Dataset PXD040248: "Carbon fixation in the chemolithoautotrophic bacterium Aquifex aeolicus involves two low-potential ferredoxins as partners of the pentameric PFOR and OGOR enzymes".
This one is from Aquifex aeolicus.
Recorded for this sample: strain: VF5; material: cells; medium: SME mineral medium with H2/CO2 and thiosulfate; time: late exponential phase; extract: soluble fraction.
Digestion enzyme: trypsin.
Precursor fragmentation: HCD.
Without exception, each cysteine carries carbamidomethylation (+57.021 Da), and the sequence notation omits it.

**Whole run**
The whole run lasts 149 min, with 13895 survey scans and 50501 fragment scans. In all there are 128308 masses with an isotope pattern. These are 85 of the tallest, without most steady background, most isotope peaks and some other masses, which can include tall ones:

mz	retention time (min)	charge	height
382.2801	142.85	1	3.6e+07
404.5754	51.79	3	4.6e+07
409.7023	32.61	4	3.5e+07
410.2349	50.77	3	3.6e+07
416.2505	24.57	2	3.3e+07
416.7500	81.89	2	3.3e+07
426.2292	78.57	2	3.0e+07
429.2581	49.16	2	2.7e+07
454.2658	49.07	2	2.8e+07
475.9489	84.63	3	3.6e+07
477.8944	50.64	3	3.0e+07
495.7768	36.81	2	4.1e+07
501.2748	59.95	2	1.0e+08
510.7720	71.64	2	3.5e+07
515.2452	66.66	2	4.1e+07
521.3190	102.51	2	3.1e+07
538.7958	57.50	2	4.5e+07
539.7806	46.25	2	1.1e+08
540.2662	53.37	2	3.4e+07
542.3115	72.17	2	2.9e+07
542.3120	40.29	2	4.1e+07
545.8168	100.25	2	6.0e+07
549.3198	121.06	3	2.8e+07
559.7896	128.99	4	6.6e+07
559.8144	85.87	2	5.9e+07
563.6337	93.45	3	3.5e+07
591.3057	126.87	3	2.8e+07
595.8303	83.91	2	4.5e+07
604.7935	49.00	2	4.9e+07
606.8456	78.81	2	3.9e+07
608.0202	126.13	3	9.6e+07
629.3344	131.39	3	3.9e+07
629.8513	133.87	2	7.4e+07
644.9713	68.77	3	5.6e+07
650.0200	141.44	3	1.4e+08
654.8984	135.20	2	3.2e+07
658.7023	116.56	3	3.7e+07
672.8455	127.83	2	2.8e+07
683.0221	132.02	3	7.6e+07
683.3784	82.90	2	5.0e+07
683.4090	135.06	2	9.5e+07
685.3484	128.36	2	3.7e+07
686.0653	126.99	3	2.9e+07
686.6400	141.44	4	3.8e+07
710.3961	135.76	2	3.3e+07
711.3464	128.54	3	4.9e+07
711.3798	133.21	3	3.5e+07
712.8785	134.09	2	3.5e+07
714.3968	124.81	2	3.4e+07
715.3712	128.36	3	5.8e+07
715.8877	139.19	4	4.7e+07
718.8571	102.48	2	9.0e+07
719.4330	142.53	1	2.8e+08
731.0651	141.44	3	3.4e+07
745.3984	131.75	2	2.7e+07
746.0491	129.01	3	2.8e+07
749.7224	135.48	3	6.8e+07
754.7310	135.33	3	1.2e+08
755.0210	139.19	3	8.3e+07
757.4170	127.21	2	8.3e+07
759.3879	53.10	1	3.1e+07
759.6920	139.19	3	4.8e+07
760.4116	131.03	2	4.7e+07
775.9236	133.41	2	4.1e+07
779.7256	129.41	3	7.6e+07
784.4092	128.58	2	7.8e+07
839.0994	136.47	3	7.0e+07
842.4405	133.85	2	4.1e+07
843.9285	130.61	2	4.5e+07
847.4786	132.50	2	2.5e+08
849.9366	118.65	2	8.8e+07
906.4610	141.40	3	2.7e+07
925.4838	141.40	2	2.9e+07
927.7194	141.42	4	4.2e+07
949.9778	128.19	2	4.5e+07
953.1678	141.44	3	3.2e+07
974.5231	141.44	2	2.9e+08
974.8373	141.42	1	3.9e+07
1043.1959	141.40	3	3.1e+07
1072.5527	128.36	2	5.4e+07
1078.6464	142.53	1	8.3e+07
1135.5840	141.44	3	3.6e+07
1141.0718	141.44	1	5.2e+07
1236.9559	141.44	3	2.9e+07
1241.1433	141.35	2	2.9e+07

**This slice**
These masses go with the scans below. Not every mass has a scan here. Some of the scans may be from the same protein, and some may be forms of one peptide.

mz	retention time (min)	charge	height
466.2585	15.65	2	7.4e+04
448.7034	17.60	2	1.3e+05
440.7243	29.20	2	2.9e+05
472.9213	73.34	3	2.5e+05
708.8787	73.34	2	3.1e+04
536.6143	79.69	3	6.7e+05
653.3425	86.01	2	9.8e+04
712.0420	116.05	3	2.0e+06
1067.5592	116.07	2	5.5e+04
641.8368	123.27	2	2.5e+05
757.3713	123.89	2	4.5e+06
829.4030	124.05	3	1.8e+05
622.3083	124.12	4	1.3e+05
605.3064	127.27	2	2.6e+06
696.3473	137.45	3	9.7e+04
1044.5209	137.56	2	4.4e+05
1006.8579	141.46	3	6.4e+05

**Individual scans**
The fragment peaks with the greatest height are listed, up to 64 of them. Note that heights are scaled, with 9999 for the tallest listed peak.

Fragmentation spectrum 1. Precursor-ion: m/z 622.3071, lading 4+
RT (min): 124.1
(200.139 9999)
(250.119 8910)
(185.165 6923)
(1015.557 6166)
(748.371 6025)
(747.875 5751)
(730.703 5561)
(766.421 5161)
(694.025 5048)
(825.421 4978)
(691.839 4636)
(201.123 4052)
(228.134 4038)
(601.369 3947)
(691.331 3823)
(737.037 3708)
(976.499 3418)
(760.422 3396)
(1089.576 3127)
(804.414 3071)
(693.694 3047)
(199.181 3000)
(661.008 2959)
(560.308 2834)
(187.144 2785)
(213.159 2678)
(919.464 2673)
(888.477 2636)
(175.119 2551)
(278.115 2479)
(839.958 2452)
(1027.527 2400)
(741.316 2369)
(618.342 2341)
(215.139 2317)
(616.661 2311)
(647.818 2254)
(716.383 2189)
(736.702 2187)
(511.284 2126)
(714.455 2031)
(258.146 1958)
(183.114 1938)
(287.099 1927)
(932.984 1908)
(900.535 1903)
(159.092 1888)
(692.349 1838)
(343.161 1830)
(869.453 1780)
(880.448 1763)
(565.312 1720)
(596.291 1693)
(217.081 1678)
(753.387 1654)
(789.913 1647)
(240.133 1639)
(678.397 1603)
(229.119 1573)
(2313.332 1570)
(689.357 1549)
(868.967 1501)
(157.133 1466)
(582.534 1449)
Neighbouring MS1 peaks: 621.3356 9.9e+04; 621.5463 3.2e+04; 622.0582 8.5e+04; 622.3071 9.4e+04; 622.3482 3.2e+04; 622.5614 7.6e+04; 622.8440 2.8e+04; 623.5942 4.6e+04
Peak identities: 250.119 = a_2 | 258.146 = y_2-NH3 | 278.115 = b_2 | 596.291 = b_10(2+) | 647.818 = y_10(2+) | 691.331 = y_11(2+) | 691.839 = y_11(2+) 13C | 693.694 = y_17(3+) | 694.025 = y_17(3+) 13C | 736.702 = y_18(3+) | 737.037 = y_18(3+) 13C | 747.875 = y_12(2+) | 748.371 = y_12(2+) 13C | 804.414 = y_13(2+) | 932.984 = y_15(2+)
Putative peptide: NYEVDEKLLSEEAERELYQK isolated at M+1 0.90
From: Glycine--tRNA ligase beta subunit (glyS, O67898)

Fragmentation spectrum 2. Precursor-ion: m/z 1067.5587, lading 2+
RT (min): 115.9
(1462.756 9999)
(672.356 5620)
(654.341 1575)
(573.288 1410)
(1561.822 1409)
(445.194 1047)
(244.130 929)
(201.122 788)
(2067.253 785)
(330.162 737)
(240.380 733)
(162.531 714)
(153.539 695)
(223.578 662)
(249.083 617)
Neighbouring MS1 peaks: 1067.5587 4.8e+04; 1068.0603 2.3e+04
Peak identities: 201.122 = b_2 | 244.130 = y_2-H2O | 330.162 = b_3 | 445.194 = b_4 | 573.288 = b_5 | 654.341 = b_6-H2O | 672.356 = b_6 | 1462.756 = y_14 | 1561.822 = y_15
Putative peptide: SLEDKVPETTTGTILSLSDK 0.90
From: Glycine--tRNA ligase beta subunit (glyS, O67898)

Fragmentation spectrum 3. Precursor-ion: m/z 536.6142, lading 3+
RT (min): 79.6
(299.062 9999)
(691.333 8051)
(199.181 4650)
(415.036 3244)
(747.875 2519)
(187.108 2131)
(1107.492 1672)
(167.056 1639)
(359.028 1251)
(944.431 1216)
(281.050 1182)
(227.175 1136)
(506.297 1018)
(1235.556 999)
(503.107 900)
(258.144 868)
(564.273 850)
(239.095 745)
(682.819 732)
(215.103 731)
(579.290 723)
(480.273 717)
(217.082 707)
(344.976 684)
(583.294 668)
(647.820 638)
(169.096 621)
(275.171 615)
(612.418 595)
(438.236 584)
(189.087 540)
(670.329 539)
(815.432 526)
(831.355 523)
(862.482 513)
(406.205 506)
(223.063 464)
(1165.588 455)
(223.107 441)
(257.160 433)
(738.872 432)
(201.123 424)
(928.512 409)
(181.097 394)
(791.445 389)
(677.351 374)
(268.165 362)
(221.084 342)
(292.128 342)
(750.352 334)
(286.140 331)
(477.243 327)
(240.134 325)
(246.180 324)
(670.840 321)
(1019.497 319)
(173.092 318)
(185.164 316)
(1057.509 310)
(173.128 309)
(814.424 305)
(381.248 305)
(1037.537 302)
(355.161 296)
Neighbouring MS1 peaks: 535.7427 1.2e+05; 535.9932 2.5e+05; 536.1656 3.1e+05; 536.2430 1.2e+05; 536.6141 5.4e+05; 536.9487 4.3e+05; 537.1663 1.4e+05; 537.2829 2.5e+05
Peak identities: 199.181 = a_2 | 227.175 = b_2 | 257.160 = y_2-H2O | 258.144 = y_2-NH3 | 275.171 = y_2 | 438.236 = y_3 | 583.294 = y_9(2+) | 647.820 = y_10(2+) | 682.819 = y_11-NH3(2+) | 691.333 = y_11(2+) | 738.872 = y_12-H2O(2+) | 747.875 = y_12(2+) | 1057.509 = b_9 | 1165.588 = y_9
Putative peptide: LLSEEAERELYQK 0.99
From: Glycine--tRNA ligase beta subunit (glyS, O67898)
Probable co-eluting peptide: IPAVLGVM(ox)TR, 2+, precursor 536.81. Ions: 381.248 = b_4 | 579.290 = y_5 | 791.445 = y_7 | 862.482 = y_8

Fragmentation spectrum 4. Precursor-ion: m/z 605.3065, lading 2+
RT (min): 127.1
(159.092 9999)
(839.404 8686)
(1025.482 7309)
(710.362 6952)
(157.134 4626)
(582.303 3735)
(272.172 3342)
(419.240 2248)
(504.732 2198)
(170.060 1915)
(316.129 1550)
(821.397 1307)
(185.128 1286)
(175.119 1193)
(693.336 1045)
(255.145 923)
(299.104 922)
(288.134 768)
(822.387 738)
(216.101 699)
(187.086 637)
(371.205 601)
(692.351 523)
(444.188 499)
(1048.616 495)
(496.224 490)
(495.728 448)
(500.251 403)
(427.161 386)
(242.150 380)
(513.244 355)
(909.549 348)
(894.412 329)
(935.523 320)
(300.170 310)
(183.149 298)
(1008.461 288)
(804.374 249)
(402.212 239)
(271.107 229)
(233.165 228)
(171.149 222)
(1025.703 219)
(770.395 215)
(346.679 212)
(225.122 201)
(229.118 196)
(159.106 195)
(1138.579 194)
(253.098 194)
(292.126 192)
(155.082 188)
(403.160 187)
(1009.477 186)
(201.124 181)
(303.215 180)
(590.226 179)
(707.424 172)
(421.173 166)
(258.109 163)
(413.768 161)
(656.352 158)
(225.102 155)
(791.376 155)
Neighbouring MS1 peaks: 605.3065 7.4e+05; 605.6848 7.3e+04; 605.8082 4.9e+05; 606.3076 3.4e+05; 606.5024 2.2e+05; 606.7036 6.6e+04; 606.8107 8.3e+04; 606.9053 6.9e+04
Peak identities: 157.134 = a_2 | 159.092 = imm(W) | 175.119 = y_1 | 185.128 = b_2 | 255.145 = y_2-NH3 | 258.109 = int EQ | 272.172 = y_2 | 288.134 = int WE-CO | 300.170 = int LW | 316.129 = int WE | 371.205 = b_3 | 402.212 = y_3-NH3 | 403.160 = int EQY-H2O | 419.240 = y_3 | 421.173 = int EQY | 444.188 = int WEQ | 500.251 = b_4 | 504.732 = y_7-NH3(2+) | 513.244 = y_7(2+) | 582.303 = y_4 | 693.336 = y_5-NH3 | 710.362 = y_5 | 791.376 = b_6 | 821.397 = y_6-H2O | 839.404 = y_6 | 1008.461 = y_7-NH3 | 1025.482 = y_7
Putative peptide: ALWEQYFPR 0.99
From: Glycine--tRNA ligase beta subunit (glyS, O67898)

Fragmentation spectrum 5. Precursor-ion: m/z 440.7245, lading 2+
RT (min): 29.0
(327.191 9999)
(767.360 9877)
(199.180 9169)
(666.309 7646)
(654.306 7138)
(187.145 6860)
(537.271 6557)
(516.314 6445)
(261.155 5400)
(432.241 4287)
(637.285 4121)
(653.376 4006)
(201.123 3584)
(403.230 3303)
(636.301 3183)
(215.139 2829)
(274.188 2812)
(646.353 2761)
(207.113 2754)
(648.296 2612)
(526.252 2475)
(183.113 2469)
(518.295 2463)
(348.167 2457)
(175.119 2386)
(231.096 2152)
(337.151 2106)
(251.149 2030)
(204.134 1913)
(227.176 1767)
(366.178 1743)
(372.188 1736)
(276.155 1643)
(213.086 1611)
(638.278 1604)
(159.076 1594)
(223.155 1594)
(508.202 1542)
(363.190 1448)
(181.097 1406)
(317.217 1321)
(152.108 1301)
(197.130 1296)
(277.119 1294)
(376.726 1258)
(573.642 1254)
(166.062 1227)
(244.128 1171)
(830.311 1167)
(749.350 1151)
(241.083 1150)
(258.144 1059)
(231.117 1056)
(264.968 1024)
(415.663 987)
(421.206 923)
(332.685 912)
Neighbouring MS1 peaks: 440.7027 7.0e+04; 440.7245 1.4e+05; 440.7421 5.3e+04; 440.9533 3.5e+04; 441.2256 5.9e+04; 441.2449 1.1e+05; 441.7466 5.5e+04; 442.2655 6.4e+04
Peak identities: 187.145 = a_2 | 197.130 = b_2-H2O | 215.139 = b_2 | 244.128 = y_2-NH3 | 261.155 = y_2 | 372.188 = y_3-H2O | 537.271 = y_4 | 648.296 = y_5-H2O | 666.309 = y_5 | 749.350 = y_6-H2O | 767.360 = y_6
Putative peptide: LTEFENK 0.95
From: Glycine--tRNA ligase beta subunit (glyS, O67898)
Probable co-eluting peptide: EVHIEVR, 2+, precursor 441.25. Ions: 175.119 = y_1 | 274.188 = y_2 | 366.178 = b_3 | 403.230 = y_3 | 516.314 = y_4 | 653.376 = y_5

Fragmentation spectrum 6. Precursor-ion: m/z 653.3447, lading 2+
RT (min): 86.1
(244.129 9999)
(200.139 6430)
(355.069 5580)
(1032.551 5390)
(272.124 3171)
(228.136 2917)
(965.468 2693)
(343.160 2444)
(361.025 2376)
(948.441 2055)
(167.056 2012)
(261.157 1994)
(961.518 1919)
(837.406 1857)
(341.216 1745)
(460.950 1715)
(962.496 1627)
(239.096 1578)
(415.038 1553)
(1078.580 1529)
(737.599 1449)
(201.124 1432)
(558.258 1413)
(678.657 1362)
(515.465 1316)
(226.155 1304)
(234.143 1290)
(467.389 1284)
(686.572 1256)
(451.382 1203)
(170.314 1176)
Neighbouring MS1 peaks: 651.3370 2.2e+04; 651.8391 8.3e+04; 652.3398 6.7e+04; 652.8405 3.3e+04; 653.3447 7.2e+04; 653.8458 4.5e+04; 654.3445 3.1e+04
Peak identities: 200.139 = a_2 | 228.136 = b_2 | 244.129 = y_2-NH3 | 261.157 = y_2 | 341.216 = b_3 | 837.406 = y_7 | 948.441 = y_8-NH3 | 965.468 = y_8
Putative peptide: NLLQNAVEYNK 0.90
From: histidine kinase (hksP2, O66656)

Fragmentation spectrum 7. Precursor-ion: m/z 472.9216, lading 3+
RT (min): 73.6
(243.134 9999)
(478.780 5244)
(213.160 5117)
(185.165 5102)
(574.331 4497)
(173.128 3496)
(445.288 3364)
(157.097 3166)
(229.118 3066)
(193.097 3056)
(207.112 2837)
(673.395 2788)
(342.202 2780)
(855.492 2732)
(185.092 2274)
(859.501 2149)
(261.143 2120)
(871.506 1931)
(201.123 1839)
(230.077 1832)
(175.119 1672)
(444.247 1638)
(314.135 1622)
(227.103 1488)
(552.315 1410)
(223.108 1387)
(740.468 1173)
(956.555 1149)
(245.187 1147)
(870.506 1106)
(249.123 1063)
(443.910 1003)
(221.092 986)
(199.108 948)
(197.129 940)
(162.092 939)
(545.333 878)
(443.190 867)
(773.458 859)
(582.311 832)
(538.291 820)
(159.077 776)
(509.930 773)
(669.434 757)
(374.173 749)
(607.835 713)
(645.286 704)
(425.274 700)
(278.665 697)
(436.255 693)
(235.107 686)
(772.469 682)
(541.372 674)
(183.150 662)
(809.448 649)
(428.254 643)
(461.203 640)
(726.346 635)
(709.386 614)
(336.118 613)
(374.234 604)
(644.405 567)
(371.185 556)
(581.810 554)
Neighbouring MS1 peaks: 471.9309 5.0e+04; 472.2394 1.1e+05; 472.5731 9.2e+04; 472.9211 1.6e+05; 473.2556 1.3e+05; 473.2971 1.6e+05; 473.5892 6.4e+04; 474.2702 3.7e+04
Peak identities: 157.097 = a_2 | 175.119 = y_1 | 185.092 = b_2 | 278.665 = y_5-H2O(2+) | 314.135 = b_3 | 374.173 = int PEF | 443.190 = b_4-H2O | 443.910 = y_12(3+) | 445.288 = y_4 | 461.203 = b_4 | 478.780 = y_9(2+) | 552.315 = y_10(2+) | 574.331 = y_5 | 607.835 = y_11-H2O(2+) | 645.286 = b_6 | 673.395 = y_6 | 726.346 = b_7-H2O | 772.469 = y_7 | 859.501 = y_8 | 956.555 = y_9
Putative peptide: SPEFPSVVEAAKR 0.99
From: Glycine--tRNA ligase beta subunit (glyS, O67898)

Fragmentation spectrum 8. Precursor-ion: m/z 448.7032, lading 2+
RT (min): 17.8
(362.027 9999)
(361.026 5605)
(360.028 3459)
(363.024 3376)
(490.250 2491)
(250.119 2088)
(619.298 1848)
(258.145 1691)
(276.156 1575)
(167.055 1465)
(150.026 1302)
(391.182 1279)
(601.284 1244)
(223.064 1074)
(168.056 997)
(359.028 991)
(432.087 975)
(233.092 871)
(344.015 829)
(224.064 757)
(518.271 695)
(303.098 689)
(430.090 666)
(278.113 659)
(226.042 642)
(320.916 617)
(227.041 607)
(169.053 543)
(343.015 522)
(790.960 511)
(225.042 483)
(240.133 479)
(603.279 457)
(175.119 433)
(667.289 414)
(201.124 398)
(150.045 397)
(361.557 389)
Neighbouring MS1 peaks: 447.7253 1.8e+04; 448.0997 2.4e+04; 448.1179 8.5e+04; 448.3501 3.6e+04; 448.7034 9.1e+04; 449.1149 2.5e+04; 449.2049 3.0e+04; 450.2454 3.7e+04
Peak identities: 250.119 = a_2 | 258.145 = y_2-H2O | 276.156 = y_2 | 278.113 = b_2 | 391.182 = y_3 | 490.250 = y_4 | 601.284 = y_5-H2O | 619.298 = y_5
Putative peptide: NYEVDEK 0.98
From: Glycine--tRNA ligase beta subunit (glyS, O67898)

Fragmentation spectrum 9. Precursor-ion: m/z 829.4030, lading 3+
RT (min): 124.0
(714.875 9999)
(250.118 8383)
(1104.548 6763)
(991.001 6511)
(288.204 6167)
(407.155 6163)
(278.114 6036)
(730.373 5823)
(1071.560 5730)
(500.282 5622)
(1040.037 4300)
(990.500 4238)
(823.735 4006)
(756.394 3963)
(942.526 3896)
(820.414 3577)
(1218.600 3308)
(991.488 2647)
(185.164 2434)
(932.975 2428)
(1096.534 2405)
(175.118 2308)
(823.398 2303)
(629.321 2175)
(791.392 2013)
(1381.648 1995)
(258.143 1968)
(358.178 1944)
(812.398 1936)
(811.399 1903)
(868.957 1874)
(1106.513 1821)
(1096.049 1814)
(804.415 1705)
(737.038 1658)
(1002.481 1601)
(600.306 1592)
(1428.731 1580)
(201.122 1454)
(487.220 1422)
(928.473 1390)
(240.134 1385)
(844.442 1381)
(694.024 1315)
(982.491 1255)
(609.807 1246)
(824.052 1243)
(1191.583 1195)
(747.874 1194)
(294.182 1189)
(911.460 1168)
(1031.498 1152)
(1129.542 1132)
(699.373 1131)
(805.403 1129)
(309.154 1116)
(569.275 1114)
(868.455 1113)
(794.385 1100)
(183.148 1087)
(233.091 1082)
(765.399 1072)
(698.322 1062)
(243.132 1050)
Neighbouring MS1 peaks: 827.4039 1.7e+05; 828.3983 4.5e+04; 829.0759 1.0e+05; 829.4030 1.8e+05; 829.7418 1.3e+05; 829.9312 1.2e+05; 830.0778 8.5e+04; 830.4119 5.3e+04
Peak identities: 250.118 = a_2 | 258.143 = y_2-NH3 | 278.114 = b_2 | 407.155 = b_3 | 747.874 = y_12(2+) | 804.415 = y_13(2+) | 823.398 = prec-NH3(3+) | 823.735 = prec-NH3(3+) 13C | 868.455 = y_14(2+) | 868.957 = y_14(2+) 13C | 932.975 = y_15(2+) | 990.500 = y_16(2+) | 991.001 = y_16(2+) 13C | 991.488 = b_8 | 1040.037 = y_17(2+) | 1096.049 = y_18-NH3(2+) | 1104.548 = b_9 | 1191.583 = b_10 | 1381.648 = y_11
Putative peptide: NYEVDEKLLSEEAERELYQK isolated at M+1 0.85
From: Glycine--tRNA ligase beta subunit (glyS, O67898)

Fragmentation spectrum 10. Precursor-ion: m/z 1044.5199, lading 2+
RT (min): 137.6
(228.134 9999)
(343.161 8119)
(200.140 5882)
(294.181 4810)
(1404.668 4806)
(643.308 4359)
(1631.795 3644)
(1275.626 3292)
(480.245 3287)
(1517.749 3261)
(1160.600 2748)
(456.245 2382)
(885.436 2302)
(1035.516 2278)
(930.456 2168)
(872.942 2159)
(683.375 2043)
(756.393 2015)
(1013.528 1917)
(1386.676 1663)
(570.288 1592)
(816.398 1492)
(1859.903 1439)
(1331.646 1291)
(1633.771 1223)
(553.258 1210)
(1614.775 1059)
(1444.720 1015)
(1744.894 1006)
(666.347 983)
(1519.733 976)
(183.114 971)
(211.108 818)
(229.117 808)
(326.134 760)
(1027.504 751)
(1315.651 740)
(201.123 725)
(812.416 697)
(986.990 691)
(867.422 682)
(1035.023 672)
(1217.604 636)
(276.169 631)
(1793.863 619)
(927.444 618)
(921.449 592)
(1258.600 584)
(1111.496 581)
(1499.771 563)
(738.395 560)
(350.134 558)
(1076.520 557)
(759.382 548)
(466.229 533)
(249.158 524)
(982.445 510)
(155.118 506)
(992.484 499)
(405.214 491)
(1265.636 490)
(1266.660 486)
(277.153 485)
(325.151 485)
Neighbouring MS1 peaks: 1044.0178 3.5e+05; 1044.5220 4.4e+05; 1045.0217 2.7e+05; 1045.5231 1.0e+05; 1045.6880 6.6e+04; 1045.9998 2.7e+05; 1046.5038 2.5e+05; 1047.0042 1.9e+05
Peak identities: 200.140 = a_2 | 201.123 = int LD-CO | 211.108 = b_2-NH3 | 228.134 = b_2 | 229.117 = int LD | 276.169 = y_2-H2O | 277.153 = y_2-NH3 | 294.181 = y_2 | 325.151 = b_3-H2O | 326.134 = b_3-NH3 | 343.161 = b_3 | 350.134 = int YGE | 405.214 = y_3-H2O | 456.245 = b_4 | 480.245 = y_4 | 553.258 = b_5-NH3 | 570.288 = b_5 | 643.308 = y_5 | 666.347 = b_6-NH3 | 683.375 = b_6 | 756.393 = y_6 | 759.382 = y_12(2+) | 812.416 = b_7 | 816.398 = y_13(2+) | 867.422 = y_7-H2O | 872.942 = y_14(2+) | 885.436 = y_7 | 921.449 = y_15-H2O(2+) | 927.444 = b_8 | 930.456 = y_15(2+) | 986.990 = y_16(2+) | 1013.528 = y_8 | 1035.023 = prec-H2O(2+) | 1035.516 = prec-NH3(2+) | 1160.600 = y_9 | 1258.600 = y_10-NH3 | 1275.626 = y_10 | 1331.646 = b_11 | 1404.668 = y_11 | 1444.720 = b_12 | 1517.749 = y_12 | 1614.775 = y_13-NH3 | 1631.795 = y_13 | 1744.894 = y_14 | 1793.863 = b_15 | 1859.903 = y_15
Putative peptide: NLDLNLEDFKEIYGEFK isolated at M+1 0.99
From: Glycine--tRNA ligase beta subunit (glyS, O67898)

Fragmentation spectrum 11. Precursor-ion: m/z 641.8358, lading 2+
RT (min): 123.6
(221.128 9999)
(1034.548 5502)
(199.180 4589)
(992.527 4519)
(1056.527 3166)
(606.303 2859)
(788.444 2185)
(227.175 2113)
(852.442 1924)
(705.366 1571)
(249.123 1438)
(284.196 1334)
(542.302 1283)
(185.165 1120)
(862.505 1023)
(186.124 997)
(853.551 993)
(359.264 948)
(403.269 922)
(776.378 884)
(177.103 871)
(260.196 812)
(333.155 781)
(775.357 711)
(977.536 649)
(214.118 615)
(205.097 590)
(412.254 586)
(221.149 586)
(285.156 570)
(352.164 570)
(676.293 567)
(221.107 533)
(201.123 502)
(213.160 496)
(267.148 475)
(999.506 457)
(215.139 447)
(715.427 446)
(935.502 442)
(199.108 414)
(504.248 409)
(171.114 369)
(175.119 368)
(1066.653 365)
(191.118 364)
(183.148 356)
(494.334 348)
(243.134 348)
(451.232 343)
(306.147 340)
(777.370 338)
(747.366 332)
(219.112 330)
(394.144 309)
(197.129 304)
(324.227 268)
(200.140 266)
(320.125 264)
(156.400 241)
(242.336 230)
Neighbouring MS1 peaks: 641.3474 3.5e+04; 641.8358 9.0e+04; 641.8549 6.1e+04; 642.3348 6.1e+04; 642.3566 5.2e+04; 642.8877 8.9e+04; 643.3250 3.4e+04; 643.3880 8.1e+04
Peak identities: 221.128 = a_2 | 249.123 = b_2 | 260.196 = y_2 | 306.147 = b_3 | 320.125 = int FGD | 359.264 = y_3 | 504.248 = int FNEI | 715.427 = y_6 | 862.505 = y_7 | 977.536 = y_8 | 1034.548 = y_9
Putative peptide: TFGDFNEIVIK 0.99
From: Glycine--tRNA ligase beta subunit (glyS, O67898)

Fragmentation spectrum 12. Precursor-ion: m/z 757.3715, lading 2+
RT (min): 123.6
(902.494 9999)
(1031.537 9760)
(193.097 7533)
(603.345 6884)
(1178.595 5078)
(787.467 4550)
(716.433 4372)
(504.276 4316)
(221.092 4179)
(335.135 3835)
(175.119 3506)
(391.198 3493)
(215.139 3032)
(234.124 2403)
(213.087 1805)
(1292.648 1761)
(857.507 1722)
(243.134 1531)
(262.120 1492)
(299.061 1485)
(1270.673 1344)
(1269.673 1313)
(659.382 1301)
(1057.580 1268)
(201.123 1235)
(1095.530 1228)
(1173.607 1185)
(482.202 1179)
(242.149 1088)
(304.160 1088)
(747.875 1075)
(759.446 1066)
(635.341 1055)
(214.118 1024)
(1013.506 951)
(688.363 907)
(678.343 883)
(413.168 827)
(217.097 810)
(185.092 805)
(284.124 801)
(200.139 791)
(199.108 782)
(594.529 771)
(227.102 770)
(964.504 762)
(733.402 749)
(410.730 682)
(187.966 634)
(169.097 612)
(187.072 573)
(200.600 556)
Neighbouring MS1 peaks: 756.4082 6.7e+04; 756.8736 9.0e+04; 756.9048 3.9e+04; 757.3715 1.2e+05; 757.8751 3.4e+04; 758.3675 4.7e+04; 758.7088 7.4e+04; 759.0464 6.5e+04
Peak identities: no ion series assigned
Putative peptide: unassigned
Part of the spectrum fits: GYNFEDAIVISER, 2+, precursor 756.87. Ions: 175.119 = y_1 | 221.092 = b_2 | 304.160 = y_2 | 335.135 = b_3 | 482.202 = b_4 | 504.276 = y_4 | 603.345 = y_5 | 716.433 = y_6 | 787.467 = y_7 | 902.494 = y_8 | 1031.537 = y_9 | 1292.648 = y_11

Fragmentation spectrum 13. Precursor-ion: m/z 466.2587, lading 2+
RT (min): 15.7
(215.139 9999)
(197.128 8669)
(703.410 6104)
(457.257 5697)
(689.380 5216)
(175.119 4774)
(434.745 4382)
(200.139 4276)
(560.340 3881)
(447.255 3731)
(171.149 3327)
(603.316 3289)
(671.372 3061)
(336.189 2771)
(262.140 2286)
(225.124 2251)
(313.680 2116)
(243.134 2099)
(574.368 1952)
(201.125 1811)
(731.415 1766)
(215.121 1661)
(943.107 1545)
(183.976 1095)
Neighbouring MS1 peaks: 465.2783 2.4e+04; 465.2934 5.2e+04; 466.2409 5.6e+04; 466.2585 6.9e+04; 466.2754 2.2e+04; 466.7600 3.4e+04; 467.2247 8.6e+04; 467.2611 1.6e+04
Peak identities: no ion series assigned
Putative peptide: unidentified

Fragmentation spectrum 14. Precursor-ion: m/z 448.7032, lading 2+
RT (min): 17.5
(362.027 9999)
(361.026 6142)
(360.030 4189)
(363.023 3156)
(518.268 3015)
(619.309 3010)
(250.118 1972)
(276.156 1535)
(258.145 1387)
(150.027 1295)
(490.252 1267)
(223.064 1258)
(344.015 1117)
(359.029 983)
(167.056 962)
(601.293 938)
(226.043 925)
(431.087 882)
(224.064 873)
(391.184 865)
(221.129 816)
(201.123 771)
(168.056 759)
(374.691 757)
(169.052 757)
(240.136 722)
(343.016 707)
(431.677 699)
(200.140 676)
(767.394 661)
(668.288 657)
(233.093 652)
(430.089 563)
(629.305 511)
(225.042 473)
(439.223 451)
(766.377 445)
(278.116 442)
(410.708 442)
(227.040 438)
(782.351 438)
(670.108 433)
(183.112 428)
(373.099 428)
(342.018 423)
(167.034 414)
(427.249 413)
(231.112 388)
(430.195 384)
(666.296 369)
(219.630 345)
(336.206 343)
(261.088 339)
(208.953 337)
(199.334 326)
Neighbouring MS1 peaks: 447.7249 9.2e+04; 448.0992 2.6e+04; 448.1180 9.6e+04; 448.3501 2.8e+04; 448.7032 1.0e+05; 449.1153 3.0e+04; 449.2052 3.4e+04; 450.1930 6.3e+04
The same precursor as scan 8 and at about the same time. Shared peaks include scan 8's b_2, y_2, y_3 and y_4.
Peak identities: 250.118 = a_2 | 258.145 = y_2-H2O | 261.088 = b_2-NH3 | 276.156 = y_2 | 278.116 = b_2 | 391.184 = y_3 | 490.252 = y_4 | 782.351 = y_6
Putative peptide: NYEVDEK 0.90
From: Glycine--tRNA ligase beta subunit (glyS, O67898)

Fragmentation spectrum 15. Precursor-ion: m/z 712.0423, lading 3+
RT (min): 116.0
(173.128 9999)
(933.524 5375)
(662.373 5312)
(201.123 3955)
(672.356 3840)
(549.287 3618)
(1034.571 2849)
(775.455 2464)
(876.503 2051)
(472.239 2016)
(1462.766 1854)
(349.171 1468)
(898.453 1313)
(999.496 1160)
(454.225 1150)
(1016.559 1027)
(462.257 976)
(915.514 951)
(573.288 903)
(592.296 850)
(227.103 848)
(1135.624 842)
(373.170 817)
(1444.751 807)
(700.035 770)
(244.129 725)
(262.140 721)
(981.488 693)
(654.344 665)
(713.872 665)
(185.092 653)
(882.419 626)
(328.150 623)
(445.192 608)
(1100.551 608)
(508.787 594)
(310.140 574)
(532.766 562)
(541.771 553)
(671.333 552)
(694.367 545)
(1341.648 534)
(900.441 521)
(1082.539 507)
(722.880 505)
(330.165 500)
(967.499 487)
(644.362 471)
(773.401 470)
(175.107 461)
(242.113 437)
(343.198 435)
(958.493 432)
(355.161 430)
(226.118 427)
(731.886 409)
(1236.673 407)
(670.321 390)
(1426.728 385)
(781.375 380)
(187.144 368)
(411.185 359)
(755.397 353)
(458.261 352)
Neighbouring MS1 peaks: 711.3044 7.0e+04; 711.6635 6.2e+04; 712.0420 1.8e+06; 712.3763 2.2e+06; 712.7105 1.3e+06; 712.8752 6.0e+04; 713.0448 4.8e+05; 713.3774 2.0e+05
The same neutral mass as scan 2, at another charge and at about the same time. Recurring here: that scan's b_2, b_3, b_4, b_5, b_6 and y_14.
Peak identities: 173.128 = a_2 | 201.123 = b_2 | 227.103 = int PE | 244.129 = y_2-H2O | 262.140 = y_2 | 310.140 = int PET-H2O | 328.150 = int PET | 330.165 = b_3 | 343.198 = int DKV | 349.171 = y_3 | 355.161 = int EDK-H2O | 373.170 = int EDK | 445.192 = b_4 | 458.261 = y_9-H2O(2+) | 462.257 = y_4 | 472.239 = int EDKV | 508.787 = y_10-H2O(2+) | 541.771 = b_10-H2O(2+) | 549.287 = y_5 | 573.288 = b_5 | 592.296 = b_11-H2O(2+) | 644.362 = y_6-H2O | 654.344 = b_6-H2O | 662.373 = y_6 | 671.333 = b_13-H2O(2+) | 672.356 = b_6 | 722.880 = y_14-H2O(2+) | 731.886 = y_14(2+) | 775.455 = y_7 | 876.503 = y_8 | 898.453 = b_8 | 915.514 = y_9-H2O | 933.524 = y_9 | 958.493 = y_18-H2O(2+) | 967.499 = y_18(2+) | 981.488 = b_9-H2O | 999.496 = b_9 | 1016.559 = y_10-H2O | 1034.571 = y_10 | 1082.539 = b_10-H2O | 1100.551 = b_10 | 1135.624 = y_11 | 1236.673 = y_12 | 1341.648 = b_13-H2O | 1444.751 = y_14-H2O | 1462.766 = y_14
Putative peptide: SLEDKVPETTTGTILSLSDK 0.99
From: Glycine--tRNA ligase beta subunit (glyS, O67898)

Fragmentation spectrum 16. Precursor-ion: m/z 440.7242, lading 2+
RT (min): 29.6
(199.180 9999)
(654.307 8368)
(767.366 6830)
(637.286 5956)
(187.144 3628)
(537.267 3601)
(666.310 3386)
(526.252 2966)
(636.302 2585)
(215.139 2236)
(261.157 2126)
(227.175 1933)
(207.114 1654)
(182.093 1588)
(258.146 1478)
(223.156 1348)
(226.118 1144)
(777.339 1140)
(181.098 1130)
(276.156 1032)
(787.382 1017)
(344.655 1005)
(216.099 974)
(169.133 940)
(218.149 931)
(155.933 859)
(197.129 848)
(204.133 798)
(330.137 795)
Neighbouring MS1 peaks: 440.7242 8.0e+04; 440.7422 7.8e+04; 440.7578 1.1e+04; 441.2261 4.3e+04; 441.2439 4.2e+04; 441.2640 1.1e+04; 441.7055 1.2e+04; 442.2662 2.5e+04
Same precursor as scan 5. Recurring here: that scan's b_2, y_2, y_4, y_5 and y_6.
Peak identities: 187.144 = a_2 | 197.129 = b_2-H2O | 215.139 = b_2 | 261.157 = y_2 | 537.267 = y_4 | 666.310 = y_5 | 767.366 = y_6
Putative peptide: LTEFENK 0.98
From: Glycine--tRNA ligase beta subunit (glyS, O67898)

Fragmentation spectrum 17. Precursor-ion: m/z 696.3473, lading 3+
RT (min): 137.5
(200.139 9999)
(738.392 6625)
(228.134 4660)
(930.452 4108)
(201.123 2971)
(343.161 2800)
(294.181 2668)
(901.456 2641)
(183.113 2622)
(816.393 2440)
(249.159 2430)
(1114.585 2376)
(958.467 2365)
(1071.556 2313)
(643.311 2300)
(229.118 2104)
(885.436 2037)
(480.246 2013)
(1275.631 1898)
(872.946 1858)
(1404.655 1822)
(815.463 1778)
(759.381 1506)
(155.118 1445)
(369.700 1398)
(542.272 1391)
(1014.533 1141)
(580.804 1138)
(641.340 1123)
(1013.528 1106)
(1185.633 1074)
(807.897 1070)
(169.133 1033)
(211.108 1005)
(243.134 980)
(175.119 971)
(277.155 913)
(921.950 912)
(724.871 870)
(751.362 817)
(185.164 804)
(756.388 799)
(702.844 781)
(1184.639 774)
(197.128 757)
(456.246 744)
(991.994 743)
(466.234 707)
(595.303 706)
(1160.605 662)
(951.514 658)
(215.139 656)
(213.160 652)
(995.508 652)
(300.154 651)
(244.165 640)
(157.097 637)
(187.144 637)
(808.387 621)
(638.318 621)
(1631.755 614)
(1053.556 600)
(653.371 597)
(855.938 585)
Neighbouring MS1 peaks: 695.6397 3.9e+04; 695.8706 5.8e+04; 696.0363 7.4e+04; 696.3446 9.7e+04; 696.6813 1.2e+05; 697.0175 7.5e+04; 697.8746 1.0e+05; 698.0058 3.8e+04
Peak identities: 200.139 = a_2 | 201.123 = int LD-CO | 211.108 = b_2-NH3 | 215.139 = int LE-CO | 228.134 = b_2 | 229.118 = int LD | 243.134 = int LE | 277.155 = y_2-NH3 | 294.181 = y_2 | 343.161 = b_3 | 369.700 = y_6-H2O(2+) | 456.246 = b_4 | 480.246 = y_4 | 580.804 = y_9(2+) | 638.318 = y_10(2+) | 643.311 = y_5 | 702.844 = y_11(2+) | 738.392 = y_6-H2O | 756.388 = y_6 | 759.381 = y_12(2+) | 807.897 = y_13-NH3(2+) | 816.393 = y_13(2+) | 872.946 = y_14(2+) | 885.436 = y_7 | 921.950 = y_15-NH3(2+) | 930.452 = y_15(2+) | 995.508 = y_8-H2O | 1013.528 = y_8 | 1014.533 = y_8 13C | 1160.605 = y_9 | 1275.631 = y_10 | 1404.655 = y_11
Putative peptide: NLDLNLEDFKEIYGEFK 0.99
From: Glycine--tRNA ligase beta subunit (glyS, O67898)

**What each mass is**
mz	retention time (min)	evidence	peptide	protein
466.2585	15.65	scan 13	not assigned	-
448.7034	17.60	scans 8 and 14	NYEVDEK	glyS
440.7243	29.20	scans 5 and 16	LTEFENK	glyS
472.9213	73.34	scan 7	SPEFPSVVEAAKR	glyS
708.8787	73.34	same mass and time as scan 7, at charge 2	SPEFPSVVEAAKR	glyS
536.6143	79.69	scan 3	LLSEEAERELYQK	glyS
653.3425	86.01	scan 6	NLLQNAVEYNK	hksP2
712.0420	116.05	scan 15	SLEDKVPETTTGTILSLSDK	glyS
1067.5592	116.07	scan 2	SLEDKVPETTTGTILSLSDK	glyS
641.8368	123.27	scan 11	TFGDFNEIVIK	glyS
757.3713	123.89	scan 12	not assigned	-
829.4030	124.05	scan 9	NYEVDEKLLSEEAERELYQK isolated at M+1	glyS
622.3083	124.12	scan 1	NYEVDEKLLSEEAERELYQK isolated at M+1	glyS
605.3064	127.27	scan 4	ALWEQYFPR	glyS
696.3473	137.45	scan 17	NLDLNLEDFKEIYGEFK	glyS
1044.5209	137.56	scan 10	NLDLNLEDFKEIYGEFK isolated at M+1	glyS
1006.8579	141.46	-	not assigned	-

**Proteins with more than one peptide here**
- Scans 1, 2, 3, 4, 5, 7, 8, 9, 10, 11, 14, 15, 16 and 17: 9 peptides of Glycine--tRNA ligase beta subunit (glyS, O67898). These scans cover residues 420-448, 486-502, 555-567, 578-604 and 652-662 of its 664 residues.